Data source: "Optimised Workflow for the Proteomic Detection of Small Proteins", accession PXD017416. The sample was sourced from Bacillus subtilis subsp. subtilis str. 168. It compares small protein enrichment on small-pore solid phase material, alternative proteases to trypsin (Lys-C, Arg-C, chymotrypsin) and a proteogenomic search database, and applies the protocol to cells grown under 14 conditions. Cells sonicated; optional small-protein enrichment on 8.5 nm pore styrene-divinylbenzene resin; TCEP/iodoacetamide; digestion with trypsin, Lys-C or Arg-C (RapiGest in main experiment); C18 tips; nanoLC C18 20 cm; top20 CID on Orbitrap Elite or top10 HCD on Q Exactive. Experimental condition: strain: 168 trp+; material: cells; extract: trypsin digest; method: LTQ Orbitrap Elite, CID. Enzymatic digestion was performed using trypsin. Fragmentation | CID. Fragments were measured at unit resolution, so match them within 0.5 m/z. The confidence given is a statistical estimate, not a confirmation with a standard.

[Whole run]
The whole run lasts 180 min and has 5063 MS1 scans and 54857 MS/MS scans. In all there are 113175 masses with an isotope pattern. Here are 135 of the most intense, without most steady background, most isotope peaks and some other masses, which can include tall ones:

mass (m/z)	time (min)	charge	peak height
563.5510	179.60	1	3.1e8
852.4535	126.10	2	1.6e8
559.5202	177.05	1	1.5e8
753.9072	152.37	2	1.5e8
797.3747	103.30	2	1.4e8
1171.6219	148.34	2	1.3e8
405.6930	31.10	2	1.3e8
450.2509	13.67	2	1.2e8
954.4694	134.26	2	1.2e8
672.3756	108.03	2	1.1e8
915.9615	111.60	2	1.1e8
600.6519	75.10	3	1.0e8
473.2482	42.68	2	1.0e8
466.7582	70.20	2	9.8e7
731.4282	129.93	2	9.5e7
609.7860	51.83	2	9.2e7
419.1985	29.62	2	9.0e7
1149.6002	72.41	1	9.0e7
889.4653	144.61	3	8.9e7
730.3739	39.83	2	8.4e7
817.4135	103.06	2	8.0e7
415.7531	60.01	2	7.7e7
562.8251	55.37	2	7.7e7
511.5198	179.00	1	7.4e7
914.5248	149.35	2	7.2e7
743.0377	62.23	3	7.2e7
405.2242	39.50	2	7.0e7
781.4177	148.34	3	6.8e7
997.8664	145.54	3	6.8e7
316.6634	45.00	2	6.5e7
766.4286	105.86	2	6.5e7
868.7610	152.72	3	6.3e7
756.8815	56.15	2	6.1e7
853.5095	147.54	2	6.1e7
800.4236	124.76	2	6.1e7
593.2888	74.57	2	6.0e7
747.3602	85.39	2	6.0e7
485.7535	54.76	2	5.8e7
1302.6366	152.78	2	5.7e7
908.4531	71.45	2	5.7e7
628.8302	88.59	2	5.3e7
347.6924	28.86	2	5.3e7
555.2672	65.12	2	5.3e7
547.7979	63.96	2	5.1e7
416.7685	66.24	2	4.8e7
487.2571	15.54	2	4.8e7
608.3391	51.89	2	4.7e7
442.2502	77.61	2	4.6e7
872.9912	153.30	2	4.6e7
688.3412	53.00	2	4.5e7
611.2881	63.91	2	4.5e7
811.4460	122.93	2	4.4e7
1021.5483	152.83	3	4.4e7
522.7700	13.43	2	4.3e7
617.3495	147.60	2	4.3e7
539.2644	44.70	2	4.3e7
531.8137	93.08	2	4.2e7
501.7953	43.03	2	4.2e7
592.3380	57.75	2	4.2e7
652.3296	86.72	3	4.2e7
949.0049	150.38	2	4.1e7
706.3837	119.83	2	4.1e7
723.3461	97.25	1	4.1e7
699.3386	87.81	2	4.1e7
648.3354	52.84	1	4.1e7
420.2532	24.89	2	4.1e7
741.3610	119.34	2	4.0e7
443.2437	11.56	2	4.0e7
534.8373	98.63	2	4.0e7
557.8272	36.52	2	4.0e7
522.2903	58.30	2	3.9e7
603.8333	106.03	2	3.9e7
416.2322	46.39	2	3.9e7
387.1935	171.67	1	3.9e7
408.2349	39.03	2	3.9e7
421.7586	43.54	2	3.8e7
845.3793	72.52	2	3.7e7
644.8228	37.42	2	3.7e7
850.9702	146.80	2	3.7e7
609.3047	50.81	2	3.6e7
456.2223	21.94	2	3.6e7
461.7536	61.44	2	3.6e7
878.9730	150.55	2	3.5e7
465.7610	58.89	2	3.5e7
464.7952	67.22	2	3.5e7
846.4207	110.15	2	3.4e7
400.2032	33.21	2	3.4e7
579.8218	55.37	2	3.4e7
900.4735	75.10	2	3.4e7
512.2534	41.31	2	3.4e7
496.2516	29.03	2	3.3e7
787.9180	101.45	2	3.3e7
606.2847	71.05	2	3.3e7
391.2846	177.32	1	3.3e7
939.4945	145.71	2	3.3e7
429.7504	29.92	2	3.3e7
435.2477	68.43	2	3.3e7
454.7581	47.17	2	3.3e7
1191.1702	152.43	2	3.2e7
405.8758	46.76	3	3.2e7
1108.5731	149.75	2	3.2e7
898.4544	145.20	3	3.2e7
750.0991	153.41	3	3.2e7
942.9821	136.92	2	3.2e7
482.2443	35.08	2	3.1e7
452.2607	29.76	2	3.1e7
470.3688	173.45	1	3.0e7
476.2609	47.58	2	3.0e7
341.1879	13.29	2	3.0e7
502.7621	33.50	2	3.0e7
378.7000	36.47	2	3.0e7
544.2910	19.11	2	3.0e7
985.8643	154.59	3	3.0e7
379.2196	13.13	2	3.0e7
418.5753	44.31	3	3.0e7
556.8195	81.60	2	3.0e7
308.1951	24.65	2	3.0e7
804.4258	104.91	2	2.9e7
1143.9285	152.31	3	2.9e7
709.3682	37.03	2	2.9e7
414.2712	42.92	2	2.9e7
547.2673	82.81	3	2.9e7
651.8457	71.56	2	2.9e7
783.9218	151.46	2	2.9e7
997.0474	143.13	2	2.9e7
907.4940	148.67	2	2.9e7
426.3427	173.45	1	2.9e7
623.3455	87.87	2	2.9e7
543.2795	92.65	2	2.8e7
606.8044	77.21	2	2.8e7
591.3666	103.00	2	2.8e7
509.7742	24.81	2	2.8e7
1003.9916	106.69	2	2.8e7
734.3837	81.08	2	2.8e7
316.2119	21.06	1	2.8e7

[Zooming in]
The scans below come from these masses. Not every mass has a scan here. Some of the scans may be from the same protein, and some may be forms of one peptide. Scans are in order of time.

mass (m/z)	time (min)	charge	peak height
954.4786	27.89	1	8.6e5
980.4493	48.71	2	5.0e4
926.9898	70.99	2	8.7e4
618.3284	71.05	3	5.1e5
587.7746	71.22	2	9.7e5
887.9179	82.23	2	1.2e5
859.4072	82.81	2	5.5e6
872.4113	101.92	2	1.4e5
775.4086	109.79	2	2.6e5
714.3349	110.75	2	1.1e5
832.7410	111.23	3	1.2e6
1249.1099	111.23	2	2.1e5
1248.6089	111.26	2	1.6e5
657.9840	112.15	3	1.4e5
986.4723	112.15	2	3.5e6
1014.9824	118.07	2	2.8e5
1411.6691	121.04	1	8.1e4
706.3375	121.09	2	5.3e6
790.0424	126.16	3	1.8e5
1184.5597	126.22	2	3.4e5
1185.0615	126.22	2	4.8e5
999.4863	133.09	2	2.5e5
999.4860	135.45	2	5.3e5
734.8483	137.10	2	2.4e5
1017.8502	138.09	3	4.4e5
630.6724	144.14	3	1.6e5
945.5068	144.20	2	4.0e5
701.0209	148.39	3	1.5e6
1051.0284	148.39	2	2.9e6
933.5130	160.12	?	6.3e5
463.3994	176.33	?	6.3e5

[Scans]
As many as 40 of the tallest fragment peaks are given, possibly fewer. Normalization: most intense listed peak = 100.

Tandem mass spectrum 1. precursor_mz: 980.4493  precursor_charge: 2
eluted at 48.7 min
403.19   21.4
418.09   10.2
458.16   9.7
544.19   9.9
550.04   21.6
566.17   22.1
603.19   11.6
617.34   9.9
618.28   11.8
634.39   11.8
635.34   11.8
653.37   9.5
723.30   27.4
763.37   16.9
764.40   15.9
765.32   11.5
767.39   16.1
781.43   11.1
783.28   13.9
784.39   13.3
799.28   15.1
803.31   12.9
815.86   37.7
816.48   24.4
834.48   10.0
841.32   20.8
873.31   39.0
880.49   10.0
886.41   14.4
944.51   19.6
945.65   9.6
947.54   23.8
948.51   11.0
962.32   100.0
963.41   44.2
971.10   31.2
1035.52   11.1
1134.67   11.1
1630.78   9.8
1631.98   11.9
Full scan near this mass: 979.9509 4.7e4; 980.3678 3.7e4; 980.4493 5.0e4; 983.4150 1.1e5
Peak labels: no assignments
Proposed peptide: unassigned

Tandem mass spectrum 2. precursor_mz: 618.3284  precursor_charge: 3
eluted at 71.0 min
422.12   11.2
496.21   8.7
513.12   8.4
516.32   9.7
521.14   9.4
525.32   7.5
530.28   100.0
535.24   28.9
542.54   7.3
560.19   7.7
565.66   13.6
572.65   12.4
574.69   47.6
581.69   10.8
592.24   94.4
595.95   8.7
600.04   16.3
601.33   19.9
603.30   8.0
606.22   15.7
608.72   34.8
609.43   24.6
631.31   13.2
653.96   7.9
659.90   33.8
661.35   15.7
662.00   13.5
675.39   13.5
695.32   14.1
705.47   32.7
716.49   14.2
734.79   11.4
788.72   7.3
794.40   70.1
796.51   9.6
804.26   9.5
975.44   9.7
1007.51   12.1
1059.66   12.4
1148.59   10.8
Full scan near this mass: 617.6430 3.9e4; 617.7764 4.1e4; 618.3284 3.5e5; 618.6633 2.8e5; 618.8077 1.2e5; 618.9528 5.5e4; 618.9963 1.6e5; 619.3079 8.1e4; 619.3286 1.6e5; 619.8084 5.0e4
Peak labels: y3 +C(+57.02)SR (422.12), y4 +I (535.24), y5 +G (592.24), y6 +I (705.47), y10 (1059.66), y10++ (530.28), y12++ +GV (608.72), b7 (695.32), b8 +V (794.40), b11++ +PSA (525.32), b12 +V (1148.59), b12++ (574.69), b13++ +I (631.31), b14++ +G (659.90), b15++ +I (716.49), b16++ +C(+57.02) (796.51), b11-H2O++ (516.32)
Proposed peptide: VHISNSGVPSAVIGIC(+57.02)SR
Probability: 0.99
Source protein: Putative aminopeptidase YtoP (ytoP, O34924)

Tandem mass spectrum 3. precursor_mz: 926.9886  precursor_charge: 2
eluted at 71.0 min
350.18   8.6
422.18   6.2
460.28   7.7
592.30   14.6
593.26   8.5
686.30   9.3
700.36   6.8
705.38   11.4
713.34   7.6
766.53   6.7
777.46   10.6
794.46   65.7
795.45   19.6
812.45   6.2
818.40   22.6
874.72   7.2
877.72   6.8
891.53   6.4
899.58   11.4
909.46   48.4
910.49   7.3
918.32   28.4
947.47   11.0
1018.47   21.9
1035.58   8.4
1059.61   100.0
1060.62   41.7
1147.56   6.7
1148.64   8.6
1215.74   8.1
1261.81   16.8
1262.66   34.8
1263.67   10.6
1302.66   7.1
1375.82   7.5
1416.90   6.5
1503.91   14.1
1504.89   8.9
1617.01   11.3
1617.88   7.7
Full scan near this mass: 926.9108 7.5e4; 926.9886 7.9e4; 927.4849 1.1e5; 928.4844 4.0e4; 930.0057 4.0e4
Same neutral mass as scan 2, at another charge and at about the same time. The peaks in common include scan 2's b8, b12, y3, y5, y6 and y10.
Peak labels: y3 +C(+57.02)SR (422.18), y5 +GI (592.30), y6 +I (705.38), y10 (1059.61), y12 +GV (1215.74), y13 +S (1302.66), y14 +N (1416.90), y15 +S (1503.91), y16 +I (1617.01), y17++ +H (877.72), b3 +VHI (350.18), b8 (794.46), b9 +P (891.53), b12 +SAV (1148.64), b13 +I (1261.81), b8-NH3 (777.46), a8 (766.53), precursor-H2O++ (918.32), b8 isotope (795.45), y10 isotope (1060.62), y15 isotope (1504.89), y16 isotope (1617.88)
Proposed peptide: VHISNSGVPSAVIGIC(+57.02)SR
Probability: 0.99
Source protein: Putative aminopeptidase YtoP (ytoP, O34924)

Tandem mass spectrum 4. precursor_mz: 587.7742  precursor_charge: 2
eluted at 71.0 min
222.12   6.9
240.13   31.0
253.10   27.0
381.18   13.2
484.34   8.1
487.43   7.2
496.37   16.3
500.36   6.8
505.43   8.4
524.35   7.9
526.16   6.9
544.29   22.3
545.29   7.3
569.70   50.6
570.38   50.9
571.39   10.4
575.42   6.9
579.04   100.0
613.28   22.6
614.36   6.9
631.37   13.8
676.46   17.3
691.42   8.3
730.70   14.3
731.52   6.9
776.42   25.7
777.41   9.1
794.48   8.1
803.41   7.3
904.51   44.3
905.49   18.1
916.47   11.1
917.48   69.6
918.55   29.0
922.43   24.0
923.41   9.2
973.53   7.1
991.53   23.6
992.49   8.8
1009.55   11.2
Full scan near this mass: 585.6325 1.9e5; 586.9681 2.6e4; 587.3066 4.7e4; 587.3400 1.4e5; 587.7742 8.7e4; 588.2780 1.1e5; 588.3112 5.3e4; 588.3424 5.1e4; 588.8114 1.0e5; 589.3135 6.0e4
Peak labels: y2 +SF (253.10), y3 +Q (381.18), y4 +Y (544.29), y5 +F (691.42), y7 +PE (917.48), b4 (484.34), b5 +F (631.37), b6 +Y (794.48), b7 +Q (922.43), b8 +S (1009.55), b8++ (505.43), y4-H2O (526.16), y6-NH3 (803.41), b2-H2O (240.13), b5-H2O (613.28), b6-H2O (776.42), b7-H2O (904.51), b8-H2O (991.53), precursor-H2O++ (579.04), y4 isotope (545.29), y7 isotope (918.55), b7 isotope (923.41)
Proposed peptide: EKPEFYQSF
Probability: 0.99
Source protein: Inositol 2-dehydrogenase/D-chiro-inositol 3-dehydrogenase (iolG, P26935)

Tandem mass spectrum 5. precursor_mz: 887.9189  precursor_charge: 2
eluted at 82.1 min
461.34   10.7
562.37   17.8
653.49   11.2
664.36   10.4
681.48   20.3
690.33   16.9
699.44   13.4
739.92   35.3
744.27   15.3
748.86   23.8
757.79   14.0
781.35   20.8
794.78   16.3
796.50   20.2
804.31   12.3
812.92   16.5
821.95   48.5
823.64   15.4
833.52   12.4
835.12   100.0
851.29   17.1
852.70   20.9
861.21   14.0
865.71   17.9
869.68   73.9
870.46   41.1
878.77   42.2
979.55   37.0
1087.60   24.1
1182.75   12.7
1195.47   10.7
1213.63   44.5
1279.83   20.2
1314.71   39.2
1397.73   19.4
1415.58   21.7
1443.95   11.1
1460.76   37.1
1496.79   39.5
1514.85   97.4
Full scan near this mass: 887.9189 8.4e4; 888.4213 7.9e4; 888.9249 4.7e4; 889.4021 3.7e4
Peak labels: y4 (461.34), y5 +T (562.37), y7 +SF (796.50), y9 +YQ (1087.60), y12 +PEF (1460.76), b7 (979.55), b9 +SF (1213.63), b10 +T (1314.71), b12 +TV (1514.85), b13++ +Q (821.95), b6-H2O (833.52), b11-H2O (1397.73), b12-H2O (1496.79), precursor-H2O++ (878.77)
Proposed peptide: (+57.02)-EKPEFYQSFTTVQN
Probability: 0.70
Source protein: Inositol 2-dehydrogenase/D-chiro-inositol 3-dehydrogenase (iolG, P26935), if the peptide is right

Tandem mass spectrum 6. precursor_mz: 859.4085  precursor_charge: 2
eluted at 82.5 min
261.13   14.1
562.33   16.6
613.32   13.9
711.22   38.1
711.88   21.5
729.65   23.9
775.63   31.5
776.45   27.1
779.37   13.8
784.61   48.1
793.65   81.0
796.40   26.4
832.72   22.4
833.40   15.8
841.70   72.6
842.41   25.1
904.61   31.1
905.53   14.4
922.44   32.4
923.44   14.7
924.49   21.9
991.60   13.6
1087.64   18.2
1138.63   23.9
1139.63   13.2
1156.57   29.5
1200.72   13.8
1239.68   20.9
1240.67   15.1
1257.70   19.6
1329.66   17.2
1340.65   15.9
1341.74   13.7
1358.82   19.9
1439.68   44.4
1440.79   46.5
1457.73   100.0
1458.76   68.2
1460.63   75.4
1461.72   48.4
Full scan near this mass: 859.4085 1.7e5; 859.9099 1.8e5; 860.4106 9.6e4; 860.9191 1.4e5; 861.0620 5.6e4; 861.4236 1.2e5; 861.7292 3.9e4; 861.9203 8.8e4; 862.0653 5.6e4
Compared with scan 4, the neutral mass is about 543.27 Da heavier. The peaks in common include that scan's b7. Shifted by that mass: scan 4's y2 to 796.40 (y7 here), y3 to 924.49 (y8 here), y4 to 1087.64 (y9 here), y7 to 1460.63 (y12 here).
Peak labels: y2 +QN (261.13), y5 +TTV (562.33), y7 +SF (796.40), y8 +Q (924.49), y9 +Y (1087.64), y12 +PEF (1460.63), b7 (922.44), b9 +SF (1156.57), b10 +T (1257.70), b12 +TV (1457.73), b12++ (729.65), b13++ +Q (793.65), y7-NH3 (779.37), b5-H2O (613.32), b8-H2O (991.60), b9-H2O (1138.63), b10-H2O (1239.68), b11-H2O (1340.65), b12-H2O (1439.68), b7 isotope (923.44), b9-H2O isotope (1139.63), b10-H2O isotope (1240.67), b11-H2O isotope (1341.74), b12 isotope (1458.76), y12 isotope (1461.72)
Proposed peptide: EKPEFYQSFTTVQN
Probability: 0.99
Source protein: Inositol 2-dehydrogenase/D-chiro-inositol 3-dehydrogenase (iolG, P26935)

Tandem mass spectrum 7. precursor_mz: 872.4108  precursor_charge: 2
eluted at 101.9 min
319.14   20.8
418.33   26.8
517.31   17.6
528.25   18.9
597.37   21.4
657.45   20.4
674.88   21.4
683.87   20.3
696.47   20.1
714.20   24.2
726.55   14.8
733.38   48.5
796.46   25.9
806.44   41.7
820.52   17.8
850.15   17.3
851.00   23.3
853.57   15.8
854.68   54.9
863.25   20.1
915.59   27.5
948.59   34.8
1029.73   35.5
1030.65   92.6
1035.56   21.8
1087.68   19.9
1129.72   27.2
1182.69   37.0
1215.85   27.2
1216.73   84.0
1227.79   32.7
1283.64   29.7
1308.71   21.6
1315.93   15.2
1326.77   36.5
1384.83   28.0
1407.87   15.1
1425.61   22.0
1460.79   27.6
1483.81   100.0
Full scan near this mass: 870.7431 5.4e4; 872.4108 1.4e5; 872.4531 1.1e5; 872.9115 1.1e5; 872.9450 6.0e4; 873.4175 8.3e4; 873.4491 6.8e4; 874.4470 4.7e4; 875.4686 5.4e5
Compared with scan 6, this peptide measures about 26.00 Da heavier. Shared peaks include that scan's y7, y9 and y12. Moved by the same mass, divided by the ion's charge: that scan's b7 to 948.59, b9 to 1182.69, b10 to 1283.64, b12 to 1483.81, b13++ to 806.44.
Peak labels: y7 (796.46), y9 +YQ (1087.68), y12 +PEF (1460.79), b5 (657.45), b6 +Y (820.52), b7 +Q (948.59), b8 +S (1035.56), b9 +F (1182.69), b10 +T (1283.64), b11 +T (1384.83), b12 +V (1483.81), b13++ +Q (806.44)
Proposed peptide: (+26.02)-EKPEFYQSFTTVQN
Probability: 0.90
Source protein: Inositol 2-dehydrogenase/D-chiro-inositol 3-dehydrogenase (iolG, P26935)

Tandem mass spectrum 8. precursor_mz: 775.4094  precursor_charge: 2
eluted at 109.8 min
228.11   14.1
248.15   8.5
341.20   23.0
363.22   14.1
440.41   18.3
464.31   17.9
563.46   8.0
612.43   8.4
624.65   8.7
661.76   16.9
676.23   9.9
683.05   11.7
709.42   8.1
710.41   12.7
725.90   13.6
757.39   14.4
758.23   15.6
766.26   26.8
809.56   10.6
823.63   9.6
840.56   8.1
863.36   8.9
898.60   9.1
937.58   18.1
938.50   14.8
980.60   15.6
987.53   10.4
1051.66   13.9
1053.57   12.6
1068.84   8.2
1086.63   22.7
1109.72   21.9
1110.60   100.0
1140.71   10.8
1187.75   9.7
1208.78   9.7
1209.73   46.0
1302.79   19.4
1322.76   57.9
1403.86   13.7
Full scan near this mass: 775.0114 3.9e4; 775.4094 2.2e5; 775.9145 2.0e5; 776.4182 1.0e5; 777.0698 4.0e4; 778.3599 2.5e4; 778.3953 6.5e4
Peak labels: y9 (1110.60), y10++ +I (612.43), y11 +V (1322.76), b3 +GGI (228.11), b5 +VI (440.41), b13 (1403.86)
Proposed peptide: GGIVINAEIYVNC(+57.02)K
Probability: 0.35
Other contenders: AVLEEAGASFETVVK (0.10)
Source protein: Inositol 2-dehydrogenase/D-chiro-inositol 3-dehydrogenase (iolG, P26935), if the peptide is right

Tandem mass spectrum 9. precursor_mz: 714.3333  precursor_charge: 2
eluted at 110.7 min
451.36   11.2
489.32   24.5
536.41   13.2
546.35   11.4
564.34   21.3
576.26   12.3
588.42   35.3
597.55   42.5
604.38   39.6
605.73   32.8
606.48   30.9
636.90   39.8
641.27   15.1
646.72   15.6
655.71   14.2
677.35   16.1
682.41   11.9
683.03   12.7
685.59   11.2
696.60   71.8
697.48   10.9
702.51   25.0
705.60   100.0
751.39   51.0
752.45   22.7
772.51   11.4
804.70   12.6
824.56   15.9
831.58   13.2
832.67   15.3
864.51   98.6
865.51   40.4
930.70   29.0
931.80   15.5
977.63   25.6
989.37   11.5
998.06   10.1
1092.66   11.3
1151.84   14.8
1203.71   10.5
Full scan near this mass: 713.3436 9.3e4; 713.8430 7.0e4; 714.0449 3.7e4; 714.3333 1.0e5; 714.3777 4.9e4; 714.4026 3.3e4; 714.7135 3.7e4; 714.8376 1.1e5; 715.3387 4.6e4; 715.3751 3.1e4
Peak labels: y3 +WQR (489.32), y4 +D (604.38), y5 +M(+15.99) (751.39), y6 +L (864.51), y7 +I (977.63), y8 +D (1092.66), y9++ +T (597.55), b4 (451.36), b5 +I (564.34), b6 +L (677.35), b7 +M(+15.99) (824.56), b5-H2O (546.35), precursor-H2O++ (705.60), y5 isotope (752.45), y6 isotope (865.51)
Proposed peptide: FSTDILM(+15.99)DWQR
Probability: 0.99
Source protein: Inositol 2-dehydrogenase/D-chiro-inositol 3-dehydrogenase (iolG, P26935)

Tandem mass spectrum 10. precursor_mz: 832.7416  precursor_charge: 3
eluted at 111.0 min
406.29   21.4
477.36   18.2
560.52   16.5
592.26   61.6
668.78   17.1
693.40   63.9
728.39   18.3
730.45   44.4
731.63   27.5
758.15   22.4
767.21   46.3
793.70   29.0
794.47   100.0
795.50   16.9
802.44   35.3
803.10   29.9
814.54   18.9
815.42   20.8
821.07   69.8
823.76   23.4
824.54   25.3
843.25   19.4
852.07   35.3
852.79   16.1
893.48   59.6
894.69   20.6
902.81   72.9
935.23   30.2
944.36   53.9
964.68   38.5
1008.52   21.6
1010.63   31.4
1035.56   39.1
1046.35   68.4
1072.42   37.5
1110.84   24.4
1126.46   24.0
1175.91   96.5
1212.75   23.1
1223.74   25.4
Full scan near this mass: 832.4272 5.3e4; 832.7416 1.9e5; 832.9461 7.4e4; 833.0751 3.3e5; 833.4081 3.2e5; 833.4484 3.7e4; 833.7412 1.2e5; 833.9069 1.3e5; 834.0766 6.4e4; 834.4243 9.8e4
Peak labels: y3 +C(+57.02)VK (406.29), y4 +A (477.36), y5 +D (592.26), y6 +T (693.40), y7 +T (794.47), y8 +V (893.48), y9 +A (964.68), y10 +A (1035.56), b15++ (767.21), b16++ +A (802.44), b17++ +V (852.07), b18++ +T (902.81), b20++ +TD (1010.63), b21++ +A (1046.35), b22++ +C(+57.02) (1126.46), b23++ +V (1175.91), b15-H2O++ (758.15), y7 isotope (795.50)
Proposed peptide: KGEVSGPTAWDGYIAAVTTDAC(+57.02)VK
Probability: 0.90
Source protein: Inositol 2-dehydrogenase/D-chiro-inositol 3-dehydrogenase (iolG, P26935)

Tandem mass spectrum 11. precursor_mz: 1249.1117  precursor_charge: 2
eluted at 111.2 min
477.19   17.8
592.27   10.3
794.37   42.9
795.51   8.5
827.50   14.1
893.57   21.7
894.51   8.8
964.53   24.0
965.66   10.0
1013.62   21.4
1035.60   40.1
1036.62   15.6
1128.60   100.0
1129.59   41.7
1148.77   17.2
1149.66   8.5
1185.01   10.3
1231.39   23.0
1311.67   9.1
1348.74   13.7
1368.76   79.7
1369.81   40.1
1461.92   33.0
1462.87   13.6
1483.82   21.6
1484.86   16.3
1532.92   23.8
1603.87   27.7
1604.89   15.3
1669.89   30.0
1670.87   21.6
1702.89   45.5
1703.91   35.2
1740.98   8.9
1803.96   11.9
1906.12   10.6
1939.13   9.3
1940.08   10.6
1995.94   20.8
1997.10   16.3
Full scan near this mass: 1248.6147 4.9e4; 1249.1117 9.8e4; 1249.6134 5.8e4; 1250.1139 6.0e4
Peak labels: y4 (477.19), y5 +D (592.27), y7 +TT (794.37), y8 +V (893.57), y9 +A (964.53), y10 +A (1035.60), y11 +I (1148.77), y12 +Y (1311.67), y13 +G (1368.76), y14 +D (1483.82), y15 +W (1669.89), y16 +A (1740.98), y18 +PT (1939.13), y19 +G (1995.94), y23++ (1185.01), b9 (827.50), b10 +W (1013.62), b11 +D (1128.60), b13 +GY (1348.74), b14 +I (1461.92), b15 +A (1532.92), b16 +A (1603.87), b17 +V (1702.89), b18 +T (1803.96), y7 isotope (795.51), y8 isotope (894.51), y9 isotope (965.66), y10 isotope (1036.62), b11 isotope (1129.59), y11 isotope (1149.66), y13 isotope (1369.81), b14 isotope (1462.87), y14 isotope (1484.86), b16 isotope (1604.89), y15 isotope (1670.87), b17 isotope (1703.91), y18 isotope (1940.08), y19 isotope (1997.10)
Proposed peptide: KGEVSGPTAWDGYIAAVTTDAC(+57.02)VK selected as M+1
Probability: 0.99
Source protein: Inositol 2-dehydrogenase/D-chiro-inositol 3-dehydrogenase (iolG, P26935)

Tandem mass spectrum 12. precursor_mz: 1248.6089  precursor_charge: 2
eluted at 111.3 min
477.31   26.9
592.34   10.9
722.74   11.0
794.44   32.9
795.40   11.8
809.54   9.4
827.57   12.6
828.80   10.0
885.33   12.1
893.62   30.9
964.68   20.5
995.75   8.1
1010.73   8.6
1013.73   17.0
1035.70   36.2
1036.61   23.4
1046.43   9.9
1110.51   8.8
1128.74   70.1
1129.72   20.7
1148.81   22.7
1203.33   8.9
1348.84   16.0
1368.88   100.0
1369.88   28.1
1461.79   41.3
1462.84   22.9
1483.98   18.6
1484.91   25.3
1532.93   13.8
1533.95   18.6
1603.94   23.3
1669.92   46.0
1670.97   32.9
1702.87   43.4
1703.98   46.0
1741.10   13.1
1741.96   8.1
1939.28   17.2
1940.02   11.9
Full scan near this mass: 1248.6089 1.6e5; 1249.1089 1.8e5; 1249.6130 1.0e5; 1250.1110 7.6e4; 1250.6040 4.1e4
Same neutral mass as scan 10, at another charge and at about the same time. Recurring here: that scan's b20++, b21++, y4, y5, y7, y8, y9 and y10.
Peak labels: y4 (477.31), y5 +D (592.34), y7 +TT (794.44), y8 +V (893.62), y9 +A (964.68), y10 +A (1035.70), y11 +I (1148.81), y13 +GY (1368.88), y14 +D (1483.98), y15 +W (1669.92), y16 +A (1741.10), y18 +PT (1939.28), b9 (827.57), b10 +W (1013.73), b11 +D (1128.74), b13 +GY (1348.84), b14 +I (1461.79), b15 +A (1532.93), b16 +A (1603.94), b17 +V (1702.87), b20++ +TTD (1010.73), b21++ +A (1046.43), b9-H2O (809.54), b10-H2O (995.75), y7 isotope (795.40), y10 isotope (1036.61), b11 isotope (1129.72), y13 isotope (1369.88), b14 isotope (1462.84), y15 isotope (1670.97), b17 isotope (1703.98), y16 isotope (1741.96)
Proposed peptide: KGEVSGPTAWDGYIAAVTTDAC(+57.02)VK
Probability: 0.99
Source protein: Inositol 2-dehydrogenase/D-chiro-inositol 3-dehydrogenase (iolG, P26935)

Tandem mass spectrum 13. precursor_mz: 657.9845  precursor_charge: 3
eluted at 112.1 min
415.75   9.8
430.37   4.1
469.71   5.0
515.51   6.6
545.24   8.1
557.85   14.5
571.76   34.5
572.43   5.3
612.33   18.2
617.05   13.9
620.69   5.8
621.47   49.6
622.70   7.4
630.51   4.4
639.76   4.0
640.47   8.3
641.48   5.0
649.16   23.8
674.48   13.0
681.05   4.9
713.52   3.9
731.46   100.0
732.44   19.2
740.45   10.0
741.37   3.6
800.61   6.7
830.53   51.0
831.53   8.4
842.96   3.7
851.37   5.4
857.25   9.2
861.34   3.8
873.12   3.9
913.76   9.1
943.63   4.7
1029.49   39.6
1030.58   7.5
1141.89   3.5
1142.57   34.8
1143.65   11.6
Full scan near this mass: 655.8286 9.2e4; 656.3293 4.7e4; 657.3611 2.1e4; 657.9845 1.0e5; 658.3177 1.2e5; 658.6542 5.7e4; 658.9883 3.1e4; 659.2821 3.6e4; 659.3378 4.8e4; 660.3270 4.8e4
Peak labels: y4 (430.37), y6 +ED (674.48), y7 +G (731.46), y8 +V (830.53), y8++ (415.75), y9 +I (943.63), y11++ +C(+57.02)E (617.05), y12++ +Q (681.05), b5 (612.33), b6 +Q (740.45), b8 +C(+57.02)E (1029.49), b8++ (515.51), b9 +I (1142.57), b9++ (571.76), b10++ +V (621.47), b14++ (800.61), b15++ +I (857.25), b16++ +I (913.76), y7-H2O (713.52), y7 isotope (732.44), b6 isotope (741.37), y8 isotope (831.53), b8 isotope (1030.58), b9 isotope (1143.65)
Proposed peptide: YGYDIQC(+57.02)EIVGEDGIIK
Probability: 0.99
Source protein: Inositol 2-dehydrogenase/D-chiro-inositol 3-dehydrogenase (iolG, P26935)

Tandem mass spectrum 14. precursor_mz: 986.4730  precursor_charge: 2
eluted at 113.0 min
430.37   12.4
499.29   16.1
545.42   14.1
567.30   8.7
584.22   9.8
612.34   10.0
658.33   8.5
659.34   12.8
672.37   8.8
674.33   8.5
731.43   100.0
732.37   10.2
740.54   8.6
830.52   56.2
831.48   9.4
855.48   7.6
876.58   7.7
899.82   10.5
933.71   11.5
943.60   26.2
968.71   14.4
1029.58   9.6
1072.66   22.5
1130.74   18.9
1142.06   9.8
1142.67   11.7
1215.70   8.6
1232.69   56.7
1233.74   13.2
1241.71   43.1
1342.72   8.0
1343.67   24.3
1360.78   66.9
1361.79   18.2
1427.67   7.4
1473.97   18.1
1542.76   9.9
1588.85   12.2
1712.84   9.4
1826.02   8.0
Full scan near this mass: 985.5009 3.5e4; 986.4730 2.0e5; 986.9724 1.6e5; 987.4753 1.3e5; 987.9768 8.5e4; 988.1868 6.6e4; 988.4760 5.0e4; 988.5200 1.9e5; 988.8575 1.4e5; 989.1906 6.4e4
The same neutral mass as scan 13, at another charge. The peaks in common include that scan's b6, b8, b9, y4, y6, y7, y8 and y9.
Peak labels: y4 (430.37), y5 +D (545.42), y6 +E (674.33), y7 +G (731.43), y8 +V (830.52), y9 +I (943.60), y10 +E (1072.66), y11 +C(+57.02) (1232.69), y12 +Q (1360.78), y13 +I (1473.97), y14 +D (1588.85), y15++ +Y (876.58), b4 (499.29), b5 +I (612.34), b6 +Q (740.54), b8 +C(+57.02)E (1029.58), b9 +I (1142.67), b10 +V (1241.71), b12 +GE (1427.67), b13 +D (1542.76), b15 +GI (1712.84), b16 +I (1826.02), y11-NH3 (1215.70), y12-H2O (1342.72), y12-NH3 (1343.67), y7 isotope (732.37), y8 isotope (831.48), y11 isotope (1233.74), y12 isotope (1361.79)
Proposed peptide: YGYDIQC(+57.02)EIVGEDGIIK
Probability: 0.99
Source protein: Inositol 2-dehydrogenase/D-chiro-inositol 3-dehydrogenase (iolG, P26935)

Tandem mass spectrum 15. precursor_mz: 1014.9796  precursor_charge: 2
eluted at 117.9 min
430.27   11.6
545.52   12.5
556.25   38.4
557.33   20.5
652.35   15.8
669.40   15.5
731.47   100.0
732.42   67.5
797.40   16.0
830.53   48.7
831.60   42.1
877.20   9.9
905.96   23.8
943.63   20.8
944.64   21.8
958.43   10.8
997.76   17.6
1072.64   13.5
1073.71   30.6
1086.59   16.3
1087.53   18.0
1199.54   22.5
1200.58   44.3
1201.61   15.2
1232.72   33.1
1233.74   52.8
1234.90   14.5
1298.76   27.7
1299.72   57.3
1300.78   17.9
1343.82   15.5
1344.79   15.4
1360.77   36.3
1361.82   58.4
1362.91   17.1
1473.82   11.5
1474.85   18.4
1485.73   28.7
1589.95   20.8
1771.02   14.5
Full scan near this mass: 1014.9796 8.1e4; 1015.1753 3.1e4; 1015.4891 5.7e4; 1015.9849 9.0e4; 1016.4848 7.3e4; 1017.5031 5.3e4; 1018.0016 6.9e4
Compared with scan 13, this peptide measures about 57.01 Da heavier. The peaks in common include scan 13's y4, y7, y8 and y9. Moved by the same mass: scan 13's b5 to 669.40, b6 to 797.40, b8 to 1086.59, b9 to 1199.54.
Peak labels: y4 (430.27), y5 +D (545.52), y7 +GE (731.47), y8 +V (830.53), y9 +I (943.63), y10 +E (1072.64), y11 +C(+57.02) (1232.72), y12 +Q (1360.77), y13 +I (1473.82), b4 (556.25), b5 +I (669.40), b6 +Q (797.40), b8 +C(+57.02)E (1086.59), b9 +I (1199.54), b10 +V (1298.76), y12-NH3 (1343.82), b5-NH3 (652.35), y12-NH3 isotope (1344.79)
Proposed peptide: (+57.02)-YGYDIQC(+57.02)EIVGEDGIIK
Probability: 0.65
Source protein: Inositol 2-dehydrogenase/D-chiro-inositol 3-dehydrogenase (iolG, P26935), if the peptide is right

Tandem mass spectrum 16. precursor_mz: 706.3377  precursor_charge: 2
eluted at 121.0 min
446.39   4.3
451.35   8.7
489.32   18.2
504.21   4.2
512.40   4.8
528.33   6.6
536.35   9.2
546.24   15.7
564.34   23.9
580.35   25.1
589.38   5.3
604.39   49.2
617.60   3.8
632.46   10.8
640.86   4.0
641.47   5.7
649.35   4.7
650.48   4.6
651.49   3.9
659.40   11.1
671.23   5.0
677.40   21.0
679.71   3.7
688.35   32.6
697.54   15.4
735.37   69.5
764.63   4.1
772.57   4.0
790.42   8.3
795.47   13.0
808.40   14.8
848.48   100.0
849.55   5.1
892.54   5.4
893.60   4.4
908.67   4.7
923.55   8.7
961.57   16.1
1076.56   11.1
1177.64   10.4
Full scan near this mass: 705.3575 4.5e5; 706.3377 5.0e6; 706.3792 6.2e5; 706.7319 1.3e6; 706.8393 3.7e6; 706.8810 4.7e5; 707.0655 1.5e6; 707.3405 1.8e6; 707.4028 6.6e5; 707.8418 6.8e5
Against scan 9, this peptide measures about 15.99 Da lighter. The peaks in common include that scan's b4, b5, b6, y3 and y4. Moved by the same mass: that scan's b7 to 808.40, y5 to 735.37, y6 to 848.48, y7 to 961.57, y8 to 1076.56.
Peak labels: y3 +WQR (489.32), y4 +D (604.39), y5 +M (735.37), y6 +L (848.48), y7 +I (961.57), y8 +D (1076.56), y9 +T (1177.64), y9++ (589.38), b4 (451.35), b5 +I (564.34), b6 +L (677.40), b7 +M (808.40), b8 +D (923.55), y9-H2O++ (580.35), b5-H2O (546.24), b6-H2O (659.40), b7-H2O (790.42), a5 (536.35), a6 (649.35), precursor-H2O++ (697.54), y6 isotope (849.55)
Proposed peptide: FSTDILMDWQR
Probability: 0.99
Source protein: Inositol 2-dehydrogenase/D-chiro-inositol 3-dehydrogenase (iolG, P26935)

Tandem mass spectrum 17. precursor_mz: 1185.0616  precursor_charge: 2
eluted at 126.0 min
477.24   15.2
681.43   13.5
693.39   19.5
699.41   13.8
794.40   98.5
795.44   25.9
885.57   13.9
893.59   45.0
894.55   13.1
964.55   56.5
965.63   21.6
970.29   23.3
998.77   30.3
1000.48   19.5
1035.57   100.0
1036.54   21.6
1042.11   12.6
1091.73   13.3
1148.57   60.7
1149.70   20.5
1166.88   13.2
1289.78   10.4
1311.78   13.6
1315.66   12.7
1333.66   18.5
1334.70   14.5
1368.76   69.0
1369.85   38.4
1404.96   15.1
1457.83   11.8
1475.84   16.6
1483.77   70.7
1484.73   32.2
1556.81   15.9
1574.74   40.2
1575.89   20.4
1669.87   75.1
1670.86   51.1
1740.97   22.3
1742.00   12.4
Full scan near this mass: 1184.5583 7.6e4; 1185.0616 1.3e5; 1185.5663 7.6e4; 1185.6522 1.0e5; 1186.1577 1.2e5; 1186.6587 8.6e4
Peak labels: y4 (477.24), y6 +TD (693.39), y7 +T (794.40), y8 +V (893.59), y9 +A (964.55), y10 +A (1035.57), y11 +I (1148.57), y12 +Y (1311.78), y13 +G (1368.76), y14 +D (1483.77), y15 +W (1669.87), y16 +A (1740.97), y18++ +PT (970.29), y19++ +G (998.77), y20++ +S (1042.11), y21++ +V (1091.73), b8 (699.41), b9 +W (885.57), b10 +D (1000.48), b13 +GYI (1333.66), b15 +AA (1475.84), b16 +V (1574.74), b8-H2O (681.43), b13-H2O (1315.66), b15-H2O (1457.83), b16-H2O (1556.81), y7 isotope (795.44), y8 isotope (894.55), y9 isotope (965.63), y10 isotope (1036.54), y11 isotope (1149.70), b13 isotope (1334.70), y13 isotope (1369.85), y14 isotope (1484.73), b16 isotope (1575.89), y15 isotope (1670.86), y16 isotope (1742.00)
Proposed peptide: GEVSGPTAWDGYIAAVTTDAC(+57.02)VK selected as M+1
Probability: 0.99
Source protein: Inositol 2-dehydrogenase/D-chiro-inositol 3-dehydrogenase (iolG, P26935)

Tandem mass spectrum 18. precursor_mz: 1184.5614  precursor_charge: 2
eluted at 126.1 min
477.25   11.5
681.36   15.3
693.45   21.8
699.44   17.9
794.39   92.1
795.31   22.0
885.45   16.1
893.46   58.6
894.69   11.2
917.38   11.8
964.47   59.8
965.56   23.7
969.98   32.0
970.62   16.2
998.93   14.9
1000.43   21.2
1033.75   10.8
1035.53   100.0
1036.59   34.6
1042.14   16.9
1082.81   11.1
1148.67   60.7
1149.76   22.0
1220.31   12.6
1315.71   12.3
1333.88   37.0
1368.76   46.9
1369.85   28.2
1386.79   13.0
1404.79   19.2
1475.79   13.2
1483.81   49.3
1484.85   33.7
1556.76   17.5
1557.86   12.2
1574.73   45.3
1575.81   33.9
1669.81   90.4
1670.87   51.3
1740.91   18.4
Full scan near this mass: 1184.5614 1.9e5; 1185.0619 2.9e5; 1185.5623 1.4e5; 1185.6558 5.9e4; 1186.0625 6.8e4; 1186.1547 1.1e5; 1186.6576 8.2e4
Against scan 10, the neutral mass is about 128.09 Da lighter. Recurring here: that scan's y4, y6, y7, y8, y9 and y10.
Peak labels: y4 (477.25), y6 +TD (693.45), y7 +T (794.39), y8 +V (893.46), y9 +A (964.47), y10 +A (1035.53), y11 +I (1148.67), y13 +GY (1368.76), y14 +D (1483.81), y15 +W (1669.81), y16 +A (1740.91), y18++ +PT (969.98), y19++ +G (998.93), y20++ +S (1042.14), b8 (699.44), b9 +W (885.45), b10 +D (1000.43), b13 +GYI (1333.88), b14 +A (1404.79), b15 +A (1475.79), b16 +V (1574.73), y21-H2O++ (1082.81), b8-H2O (681.36), b13-H2O (1315.71), b14-H2O (1386.79), b16-H2O (1556.76), y7 isotope (795.31), y9 isotope (965.56), y10 isotope (1036.59), y11 isotope (1149.76), y13 isotope (1369.85), y14 isotope (1484.85), b16-H2O isotope (1557.86), b16 isotope (1575.81), y15 isotope (1670.87)
Proposed peptide: GEVSGPTAWDGYIAAVTTDAC(+57.02)VK
Probability: 0.99
Source protein: Inositol 2-dehydrogenase/D-chiro-inositol 3-dehydrogenase (iolG, P26935)

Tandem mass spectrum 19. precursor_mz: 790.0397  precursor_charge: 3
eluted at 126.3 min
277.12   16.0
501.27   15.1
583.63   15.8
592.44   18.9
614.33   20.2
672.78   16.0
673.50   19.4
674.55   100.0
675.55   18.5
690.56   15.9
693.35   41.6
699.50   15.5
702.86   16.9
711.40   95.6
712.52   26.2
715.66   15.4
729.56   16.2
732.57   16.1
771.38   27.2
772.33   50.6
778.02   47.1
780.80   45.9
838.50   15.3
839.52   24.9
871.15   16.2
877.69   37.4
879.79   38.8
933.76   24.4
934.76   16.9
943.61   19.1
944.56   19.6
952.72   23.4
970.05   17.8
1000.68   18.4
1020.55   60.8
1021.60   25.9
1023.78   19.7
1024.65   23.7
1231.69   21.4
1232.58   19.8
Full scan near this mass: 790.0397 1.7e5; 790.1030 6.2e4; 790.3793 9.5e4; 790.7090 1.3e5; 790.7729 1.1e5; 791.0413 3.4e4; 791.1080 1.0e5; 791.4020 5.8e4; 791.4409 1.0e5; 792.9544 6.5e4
The same neutral mass as scan 18, at another charge and at about the same time. The peaks in common include scan 18's b8, b10, y6 and y18++.
Peak labels: y5 (592.44), y6 +T (693.35), y16++ (871.15), y18++ +PT (970.05), b8 (699.50), b10 +WD (1000.68), b14++ (702.86), b17++ +AVT (838.50), b15-H2O++ (729.56), b18-H2O++ (879.79)
Proposed peptide: GEVSGPTAWDGYIAAVTTDAC(+57.02)VK
Probability: 0.90
Source protein: Inositol 2-dehydrogenase/D-chiro-inositol 3-dehydrogenase (iolG, P26935)

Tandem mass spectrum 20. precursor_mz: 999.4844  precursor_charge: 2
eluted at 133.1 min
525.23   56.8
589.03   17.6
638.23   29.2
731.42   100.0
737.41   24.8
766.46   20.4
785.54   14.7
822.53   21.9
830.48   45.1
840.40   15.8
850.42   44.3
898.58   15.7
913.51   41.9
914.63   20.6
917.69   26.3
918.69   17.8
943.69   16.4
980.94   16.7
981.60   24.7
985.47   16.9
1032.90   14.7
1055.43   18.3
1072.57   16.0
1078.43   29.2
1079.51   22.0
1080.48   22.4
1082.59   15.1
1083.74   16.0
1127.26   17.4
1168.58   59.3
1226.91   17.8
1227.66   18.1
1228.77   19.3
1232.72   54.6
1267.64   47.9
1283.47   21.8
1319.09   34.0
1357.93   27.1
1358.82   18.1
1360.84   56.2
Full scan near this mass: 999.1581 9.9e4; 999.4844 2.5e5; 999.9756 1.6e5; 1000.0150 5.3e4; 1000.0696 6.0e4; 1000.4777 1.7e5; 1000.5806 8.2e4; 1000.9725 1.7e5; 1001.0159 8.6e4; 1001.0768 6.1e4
Peak labels: y7 (731.42), y8 +V (830.48), y9 +I (943.69), y10 +E (1072.57), y11 +C(+57.02) (1232.72), y12 +Q (1360.84), y13++ +I (737.41), b4 (525.23), b5 +I (638.23), b6 +Q (766.46), b8 +C(+57.02)E (1055.43), b9 +I (1168.58), b10 +V (1267.64)
Proposed peptide: (+26.02)-YGYDIQC(+57.02)EIVGEDGIIK
Probability: 0.40
Source protein: Inositol 2-dehydrogenase/D-chiro-inositol 3-dehydrogenase (iolG, P26935), if the peptide is right

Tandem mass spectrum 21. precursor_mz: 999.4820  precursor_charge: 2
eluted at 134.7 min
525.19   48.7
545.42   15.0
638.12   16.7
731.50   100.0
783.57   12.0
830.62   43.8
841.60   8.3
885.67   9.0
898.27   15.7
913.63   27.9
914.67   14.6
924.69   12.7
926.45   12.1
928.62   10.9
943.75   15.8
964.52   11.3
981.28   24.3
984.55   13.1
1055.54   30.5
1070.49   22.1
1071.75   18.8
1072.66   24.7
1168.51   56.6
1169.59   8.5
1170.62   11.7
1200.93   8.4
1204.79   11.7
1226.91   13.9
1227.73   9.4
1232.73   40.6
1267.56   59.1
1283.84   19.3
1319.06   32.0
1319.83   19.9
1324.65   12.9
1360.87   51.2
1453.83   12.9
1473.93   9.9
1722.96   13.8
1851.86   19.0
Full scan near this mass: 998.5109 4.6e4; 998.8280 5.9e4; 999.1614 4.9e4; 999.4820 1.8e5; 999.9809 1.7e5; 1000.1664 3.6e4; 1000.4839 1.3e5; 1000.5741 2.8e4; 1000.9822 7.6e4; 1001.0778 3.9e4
Compared with scan 13, this peptide measures about 26.02 Da heavier. Recurring here: that scan's y7, y8 and y9. Shifted by that mass: that scan's b5 to 638.12, b8 to 1055.54, b9 to 1168.51.
Peak labels: y5 (545.42), y7 +GE (731.50), y8 +V (830.62), y9 +I (943.75), y10 +E (1072.66), y11 +C(+57.02) (1232.73), y12 +Q (1360.87), y13 +I (1473.93), b4 (525.19), b5 +I (638.12), b7 +QC(+57.02) (926.45), b8 +E (1055.54), b9 +I (1168.51), b10 +V (1267.56), b11 +G (1324.65), b12 +E (1453.83), b16 (1851.86), a7 (898.27), b9 isotope (1169.59)
Proposed peptide: (+26.02)-YGYDIQC(+57.02)EIVGEDGIIK
Probability: 0.90
Source protein: Inositol 2-dehydrogenase/D-chiro-inositol 3-dehydrogenase (iolG, P26935)

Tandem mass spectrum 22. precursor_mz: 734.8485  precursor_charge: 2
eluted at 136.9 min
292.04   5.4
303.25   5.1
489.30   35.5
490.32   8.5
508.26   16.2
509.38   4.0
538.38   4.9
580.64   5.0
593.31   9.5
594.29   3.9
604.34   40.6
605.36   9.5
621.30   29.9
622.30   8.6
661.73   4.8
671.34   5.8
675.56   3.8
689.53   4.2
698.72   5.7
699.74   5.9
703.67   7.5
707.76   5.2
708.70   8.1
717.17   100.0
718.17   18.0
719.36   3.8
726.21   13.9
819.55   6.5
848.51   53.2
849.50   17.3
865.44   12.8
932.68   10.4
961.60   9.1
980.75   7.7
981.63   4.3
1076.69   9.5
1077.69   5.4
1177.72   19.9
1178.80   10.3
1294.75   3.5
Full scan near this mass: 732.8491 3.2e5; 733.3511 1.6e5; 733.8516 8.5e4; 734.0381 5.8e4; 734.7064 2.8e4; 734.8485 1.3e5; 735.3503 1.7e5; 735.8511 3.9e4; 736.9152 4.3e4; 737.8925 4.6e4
Against scan 16, this peptide measures about 57.02 Da heavier. Recurring here: scan 16's y3, y4, y6, y7, y8 and y9. Shifted by that mass: that scan's b4 to 508.26, b5 to 621.30, b7 to 865.44.
Peak labels: y2 +QR (303.25), y3 +W (489.30), y4 +D (604.34), y6 +LM (848.51), y7 +I (961.60), y8 +D (1076.69), y9 +T (1177.72), b4 (508.26), b5 +I (621.30), b7 +LM (865.44), b10 +DWQ (1294.75), a5 (593.31), precursor-H2O++ (726.21), b4 isotope (509.38), y4 isotope (605.36), b5 isotope (622.30), y6 isotope (849.50), y8 isotope (1077.69), y9 isotope (1178.80)
Proposed peptide: (+57.02)-FSTDILMDWQR
Probability: 0.70
Source protein: Inositol 2-dehydrogenase/D-chiro-inositol 3-dehydrogenase (iolG, P26935), if the peptide is right

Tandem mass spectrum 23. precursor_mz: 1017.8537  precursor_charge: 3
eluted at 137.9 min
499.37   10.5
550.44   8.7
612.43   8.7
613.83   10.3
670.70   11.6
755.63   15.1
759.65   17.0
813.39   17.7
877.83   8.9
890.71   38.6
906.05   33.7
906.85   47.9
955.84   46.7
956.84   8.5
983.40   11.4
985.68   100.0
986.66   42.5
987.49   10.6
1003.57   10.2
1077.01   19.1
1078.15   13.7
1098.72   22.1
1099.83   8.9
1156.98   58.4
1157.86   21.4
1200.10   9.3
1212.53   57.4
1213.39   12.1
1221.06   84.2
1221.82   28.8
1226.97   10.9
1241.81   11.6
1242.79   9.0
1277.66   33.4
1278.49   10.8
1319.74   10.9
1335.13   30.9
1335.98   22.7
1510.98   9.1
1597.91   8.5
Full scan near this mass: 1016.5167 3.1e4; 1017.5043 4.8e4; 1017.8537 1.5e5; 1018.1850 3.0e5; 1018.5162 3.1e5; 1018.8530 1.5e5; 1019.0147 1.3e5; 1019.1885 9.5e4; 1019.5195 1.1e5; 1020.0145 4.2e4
Against scan 13, this peptide measures about 1079.61 Da heavier. Shared peaks include that scan's b5. Shifted by that mass, divided by the ion's charge: scan 13's y8++ to 955.84 (y18++ here), y11++ to 1156.98 (y21++ here), y12++ to 1221.06 (y22++ here).
Peak labels: y7 (759.65), y9 +PE (985.68), y10 +L (1098.72), y11 +K (1226.97), y12++ +I (670.70), y14++ +GI (755.63), y15++ +D (813.39), y16++ +E (877.83), y17++ +G (906.05), y18++ +V (955.84), y20++ +EI (1077.01), y21++ +C(+57.02) (1156.98), y22++ +Q (1221.06), y23++ +I (1277.66), y24++ +D (1335.13), b4 (499.37), b5 +I (612.43), b10 (1241.81), y9 isotope (986.66), y10 isotope (1099.83), b10 isotope (1242.79)
Proposed peptide: YGYDIQC(+57.02)EIVGEDGIIKLPEPSSISLR
Probability: 0.99
Source protein: Inositol 2-dehydrogenase/D-chiro-inositol 3-dehydrogenase (iolG, P26935)

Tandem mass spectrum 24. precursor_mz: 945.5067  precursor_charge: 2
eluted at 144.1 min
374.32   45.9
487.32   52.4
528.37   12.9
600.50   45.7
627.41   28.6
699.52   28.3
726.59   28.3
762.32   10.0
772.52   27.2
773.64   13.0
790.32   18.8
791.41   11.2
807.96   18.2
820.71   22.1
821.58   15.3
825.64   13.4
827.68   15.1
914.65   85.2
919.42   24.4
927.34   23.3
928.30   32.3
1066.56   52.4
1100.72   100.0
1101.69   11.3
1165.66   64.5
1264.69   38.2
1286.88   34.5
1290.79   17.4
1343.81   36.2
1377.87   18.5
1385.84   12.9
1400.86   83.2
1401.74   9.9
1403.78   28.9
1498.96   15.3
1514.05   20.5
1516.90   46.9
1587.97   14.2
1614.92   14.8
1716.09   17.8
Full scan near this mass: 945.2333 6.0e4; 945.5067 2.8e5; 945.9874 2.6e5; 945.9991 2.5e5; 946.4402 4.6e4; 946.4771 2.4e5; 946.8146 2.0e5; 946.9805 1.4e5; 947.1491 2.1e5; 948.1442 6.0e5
Peak labels: y3 +AQR (374.32), y4 +L (487.32), y5 +L (600.50), y6 +V (699.52), y7 +Q (827.68), y8 +S (914.65), y9 +W (1100.72), y10 +W (1286.88), y11 +G (1343.81), y12 +G (1400.86), y13 +L (1514.05), y14 +T (1614.92), y14++ (807.96), b7 (790.32), b11 (1290.79), b12 +L (1403.78), b13 +L (1516.90), b14 +A (1587.97), b15 +Q (1716.09), b7-H2O (772.52), b12-H2O (1385.84), b13-H2O (1498.96), b7-H2O isotope (773.64), b7 isotope (791.41), y9 isotope (1101.69), y12 isotope (1401.74)
Proposed peptide: FQTLGGWWSQVLLAQR
Probability: 0.99
Source protein: Putative aminopeptidase YtoP (ytoP, O34924)

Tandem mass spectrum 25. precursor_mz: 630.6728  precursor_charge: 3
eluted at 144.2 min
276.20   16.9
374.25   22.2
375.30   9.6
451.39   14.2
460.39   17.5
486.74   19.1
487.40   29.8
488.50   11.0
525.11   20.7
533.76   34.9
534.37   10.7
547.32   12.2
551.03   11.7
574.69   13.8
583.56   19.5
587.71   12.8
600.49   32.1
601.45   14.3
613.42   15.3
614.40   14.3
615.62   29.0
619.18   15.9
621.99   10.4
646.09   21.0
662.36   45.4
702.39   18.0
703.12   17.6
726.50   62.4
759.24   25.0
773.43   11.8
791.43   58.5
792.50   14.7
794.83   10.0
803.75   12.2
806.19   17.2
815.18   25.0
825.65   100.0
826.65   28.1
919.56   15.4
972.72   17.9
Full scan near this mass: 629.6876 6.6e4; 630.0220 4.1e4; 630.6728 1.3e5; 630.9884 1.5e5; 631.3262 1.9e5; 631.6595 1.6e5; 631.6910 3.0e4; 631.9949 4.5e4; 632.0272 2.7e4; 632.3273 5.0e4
The same neutral mass as scan 24, in a different charge state and at about the same time. Shared peaks include that scan's y3, y4 and y5.
Peak labels: y3 +AQR (374.25), y4 +L (487.40), y5 +L (600.49), y9++ (551.03), b2 +FQ (276.20), b5 +TLG (547.32), b11++ (646.09), b12++ +L (702.39), b13++ +L (759.24), b14++ +A (794.83), b7-NH3 (773.43), y4 isotope (488.50), y5 isotope (601.45)
Proposed peptide: FQTLGGWWSQVLLAQR
Probability: 0.90
Source protein: Putative aminopeptidase YtoP (ytoP, O34924)

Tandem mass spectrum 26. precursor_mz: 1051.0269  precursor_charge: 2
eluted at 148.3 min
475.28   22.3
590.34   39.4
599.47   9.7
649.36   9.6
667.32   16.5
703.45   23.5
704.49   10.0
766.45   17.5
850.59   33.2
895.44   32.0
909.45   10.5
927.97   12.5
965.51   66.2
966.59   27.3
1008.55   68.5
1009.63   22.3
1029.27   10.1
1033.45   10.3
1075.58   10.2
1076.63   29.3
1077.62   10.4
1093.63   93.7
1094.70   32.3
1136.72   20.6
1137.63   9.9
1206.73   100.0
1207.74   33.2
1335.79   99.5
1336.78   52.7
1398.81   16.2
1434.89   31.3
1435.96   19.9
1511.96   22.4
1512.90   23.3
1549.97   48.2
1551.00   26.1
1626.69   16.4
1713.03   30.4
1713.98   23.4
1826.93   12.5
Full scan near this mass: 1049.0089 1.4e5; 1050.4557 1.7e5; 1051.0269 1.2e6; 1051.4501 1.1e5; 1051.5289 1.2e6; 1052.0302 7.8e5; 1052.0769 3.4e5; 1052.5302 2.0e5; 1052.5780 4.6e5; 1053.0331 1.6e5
Peak labels: y4 (475.28), y5 +D (590.34), y6 +I (703.45), y7 +F (850.59), y8 +D (965.51), y9 +Q (1093.63), y10 +I (1206.73), y11 +E (1335.79), y12 +V (1434.89), y13 +D (1549.97), y14 +Y (1713.03), y16++ +AA (927.97), b6 (667.32), b7 +V (766.45), b8 +E (895.44), b9 +I (1008.55), b10 +Q (1136.72), b12 +DF (1398.81), b13 +I (1511.96), b14 +D (1626.69), b16 +SI (1826.93), y9-H2O (1075.58), y9-NH3 (1076.63), b6-H2O (649.36), y6 isotope (704.49), y8 isotope (966.59), b9 isotope (1009.63), y9-NH3 isotope (1077.62), y9 isotope (1094.70), b10 isotope (1137.63), y10 isotope (1207.74), y11 isotope (1336.78), y12 isotope (1435.96), b13 isotope (1512.90), y13 isotope (1551.00)
Proposed peptide: FVAAYDVEIQDFIDSIQK
Probability: 0.99
Source protein: Inositol 2-dehydrogenase/D-chiro-inositol 3-dehydrogenase (iolG, P26935)

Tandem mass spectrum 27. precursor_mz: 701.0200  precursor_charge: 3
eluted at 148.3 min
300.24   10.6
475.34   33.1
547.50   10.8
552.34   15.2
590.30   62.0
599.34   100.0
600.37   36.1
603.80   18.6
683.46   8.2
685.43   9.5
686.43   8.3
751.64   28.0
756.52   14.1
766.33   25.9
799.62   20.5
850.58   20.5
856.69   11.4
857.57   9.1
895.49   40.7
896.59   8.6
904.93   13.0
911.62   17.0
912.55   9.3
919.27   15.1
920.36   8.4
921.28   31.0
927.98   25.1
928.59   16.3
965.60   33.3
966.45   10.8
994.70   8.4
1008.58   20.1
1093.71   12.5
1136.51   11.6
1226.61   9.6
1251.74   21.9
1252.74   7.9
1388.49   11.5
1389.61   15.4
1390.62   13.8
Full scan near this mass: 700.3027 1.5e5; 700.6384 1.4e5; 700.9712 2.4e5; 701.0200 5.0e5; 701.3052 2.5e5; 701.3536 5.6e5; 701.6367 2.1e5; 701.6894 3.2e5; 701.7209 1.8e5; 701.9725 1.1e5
Same neutral mass as scan 26, at another charge and at about the same time. Recurring here: scan 26's b9, b10, y4, y5, y7, y8, y9 and y16++.
Peak labels: y4 (475.34), y5 +D (590.30), y7 +FI (850.58), y8 +D (965.60), y9 +Q (1093.71), y9++ (547.50), y10++ +I (603.80), y16++ (927.98), b5 (552.34), b8 +DVE (895.49), b9 +I (1008.58), b10 +Q (1136.51), b11 +D (1251.74), b13++ +FI (756.52), y6-H2O (685.43), b3-H2O (300.24), b16-H2O++ (904.93), b7 or y13-H2O++ (766.33), b8 isotope (896.59), y8 isotope (966.45), b11 isotope (1252.74)
Proposed peptide: FVAAYDVEIQDFIDSIQK
Probability: 0.99
Source protein: Inositol 2-dehydrogenase/D-chiro-inositol 3-dehydrogenase (iolG, P26935)

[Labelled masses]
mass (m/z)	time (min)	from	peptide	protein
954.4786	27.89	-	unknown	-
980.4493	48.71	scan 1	unknown	-
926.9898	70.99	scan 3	VHISNSGVPSAVIGIC(+57.02)SR	ytoP
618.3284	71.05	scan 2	VHISNSGVPSAVIGIC(+57.02)SR	ytoP
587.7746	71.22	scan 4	EKPEFYQSF	iolG
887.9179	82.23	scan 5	(+57.02)-EKPEFYQSFTTVQN (uncertain)	iolG, if the peptide is right
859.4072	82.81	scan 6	EKPEFYQSFTTVQN	iolG
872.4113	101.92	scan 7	(+26.02)-EKPEFYQSFTTVQN	iolG
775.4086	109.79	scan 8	GGIVINAEIYVNC(+57.02)K (only a guess)	iolG, if the peptide is right
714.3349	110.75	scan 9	FSTDILM(+15.99)DWQR	iolG
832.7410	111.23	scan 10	KGEVSGPTAWDGYIAAVTTDAC(+57.02)VK	iolG
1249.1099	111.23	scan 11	KGEVSGPTAWDGYIAAVTTDAC(+57.02)VK selected as M+1	iolG
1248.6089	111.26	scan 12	KGEVSGPTAWDGYIAAVTTDAC(+57.02)VK	iolG
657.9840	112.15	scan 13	YGYDIQC(+57.02)EIVGEDGIIK	iolG
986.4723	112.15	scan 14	YGYDIQC(+57.02)EIVGEDGIIK	iolG
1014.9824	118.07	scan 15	(+57.02)-YGYDIQC(+57.02)EIVGEDGIIK (uncertain)	iolG, if the peptide is right
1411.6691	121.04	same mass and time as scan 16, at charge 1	FSTDILMDWQR	iolG
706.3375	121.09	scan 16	FSTDILMDWQR	iolG
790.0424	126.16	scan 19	GEVSGPTAWDGYIAAVTTDAC(+57.02)VK	iolG
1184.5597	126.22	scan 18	GEVSGPTAWDGYIAAVTTDAC(+57.02)VK	iolG
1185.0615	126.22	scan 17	GEVSGPTAWDGYIAAVTTDAC(+57.02)VK selected as M+1	iolG
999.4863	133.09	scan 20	(+26.02)-YGYDIQC(+57.02)EIVGEDGIIK (only a guess)	iolG, if the peptide is right
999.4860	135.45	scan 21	(+26.02)-YGYDIQC(+57.02)EIVGEDGIIK	iolG
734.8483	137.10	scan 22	(+57.02)-FSTDILMDWQR (uncertain)	iolG, if the peptide is right
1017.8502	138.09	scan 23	YGYDIQC(+57.02)EIVGEDGIIKLPEPSSISLR	iolG
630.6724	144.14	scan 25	FQTLGGWWSQVLLAQR	ytoP
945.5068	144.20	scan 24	FQTLGGWWSQVLLAQR	ytoP
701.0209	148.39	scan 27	FVAAYDVEIQDFIDSIQK	iolG
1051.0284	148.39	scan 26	FVAAYDVEIQDFIDSIQK	iolG
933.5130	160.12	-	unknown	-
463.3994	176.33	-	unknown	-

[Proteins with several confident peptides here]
- Scans 2, 3, 24 and 25: 2 peptides of Putative aminopeptidase YtoP (ytoP, O34924). These scans cover residues 85-100 and 300-317 of its 357 residues.
- Scans 4, 6, 7, 9, 10, 11, 12, 13, 14, 16, 17, 18, 19, 21, 23, 26 and 27: 8 peptides of Inositol 2-dehydrogenase/D-chiro-inositol 3-dehydrogenase (iolG, P26935). These scans cover residues 233-259, 264-274, 276-317 and 331-344 of its 344 residues. Scans 5, 8, 15, 20 and 22 may belong here too.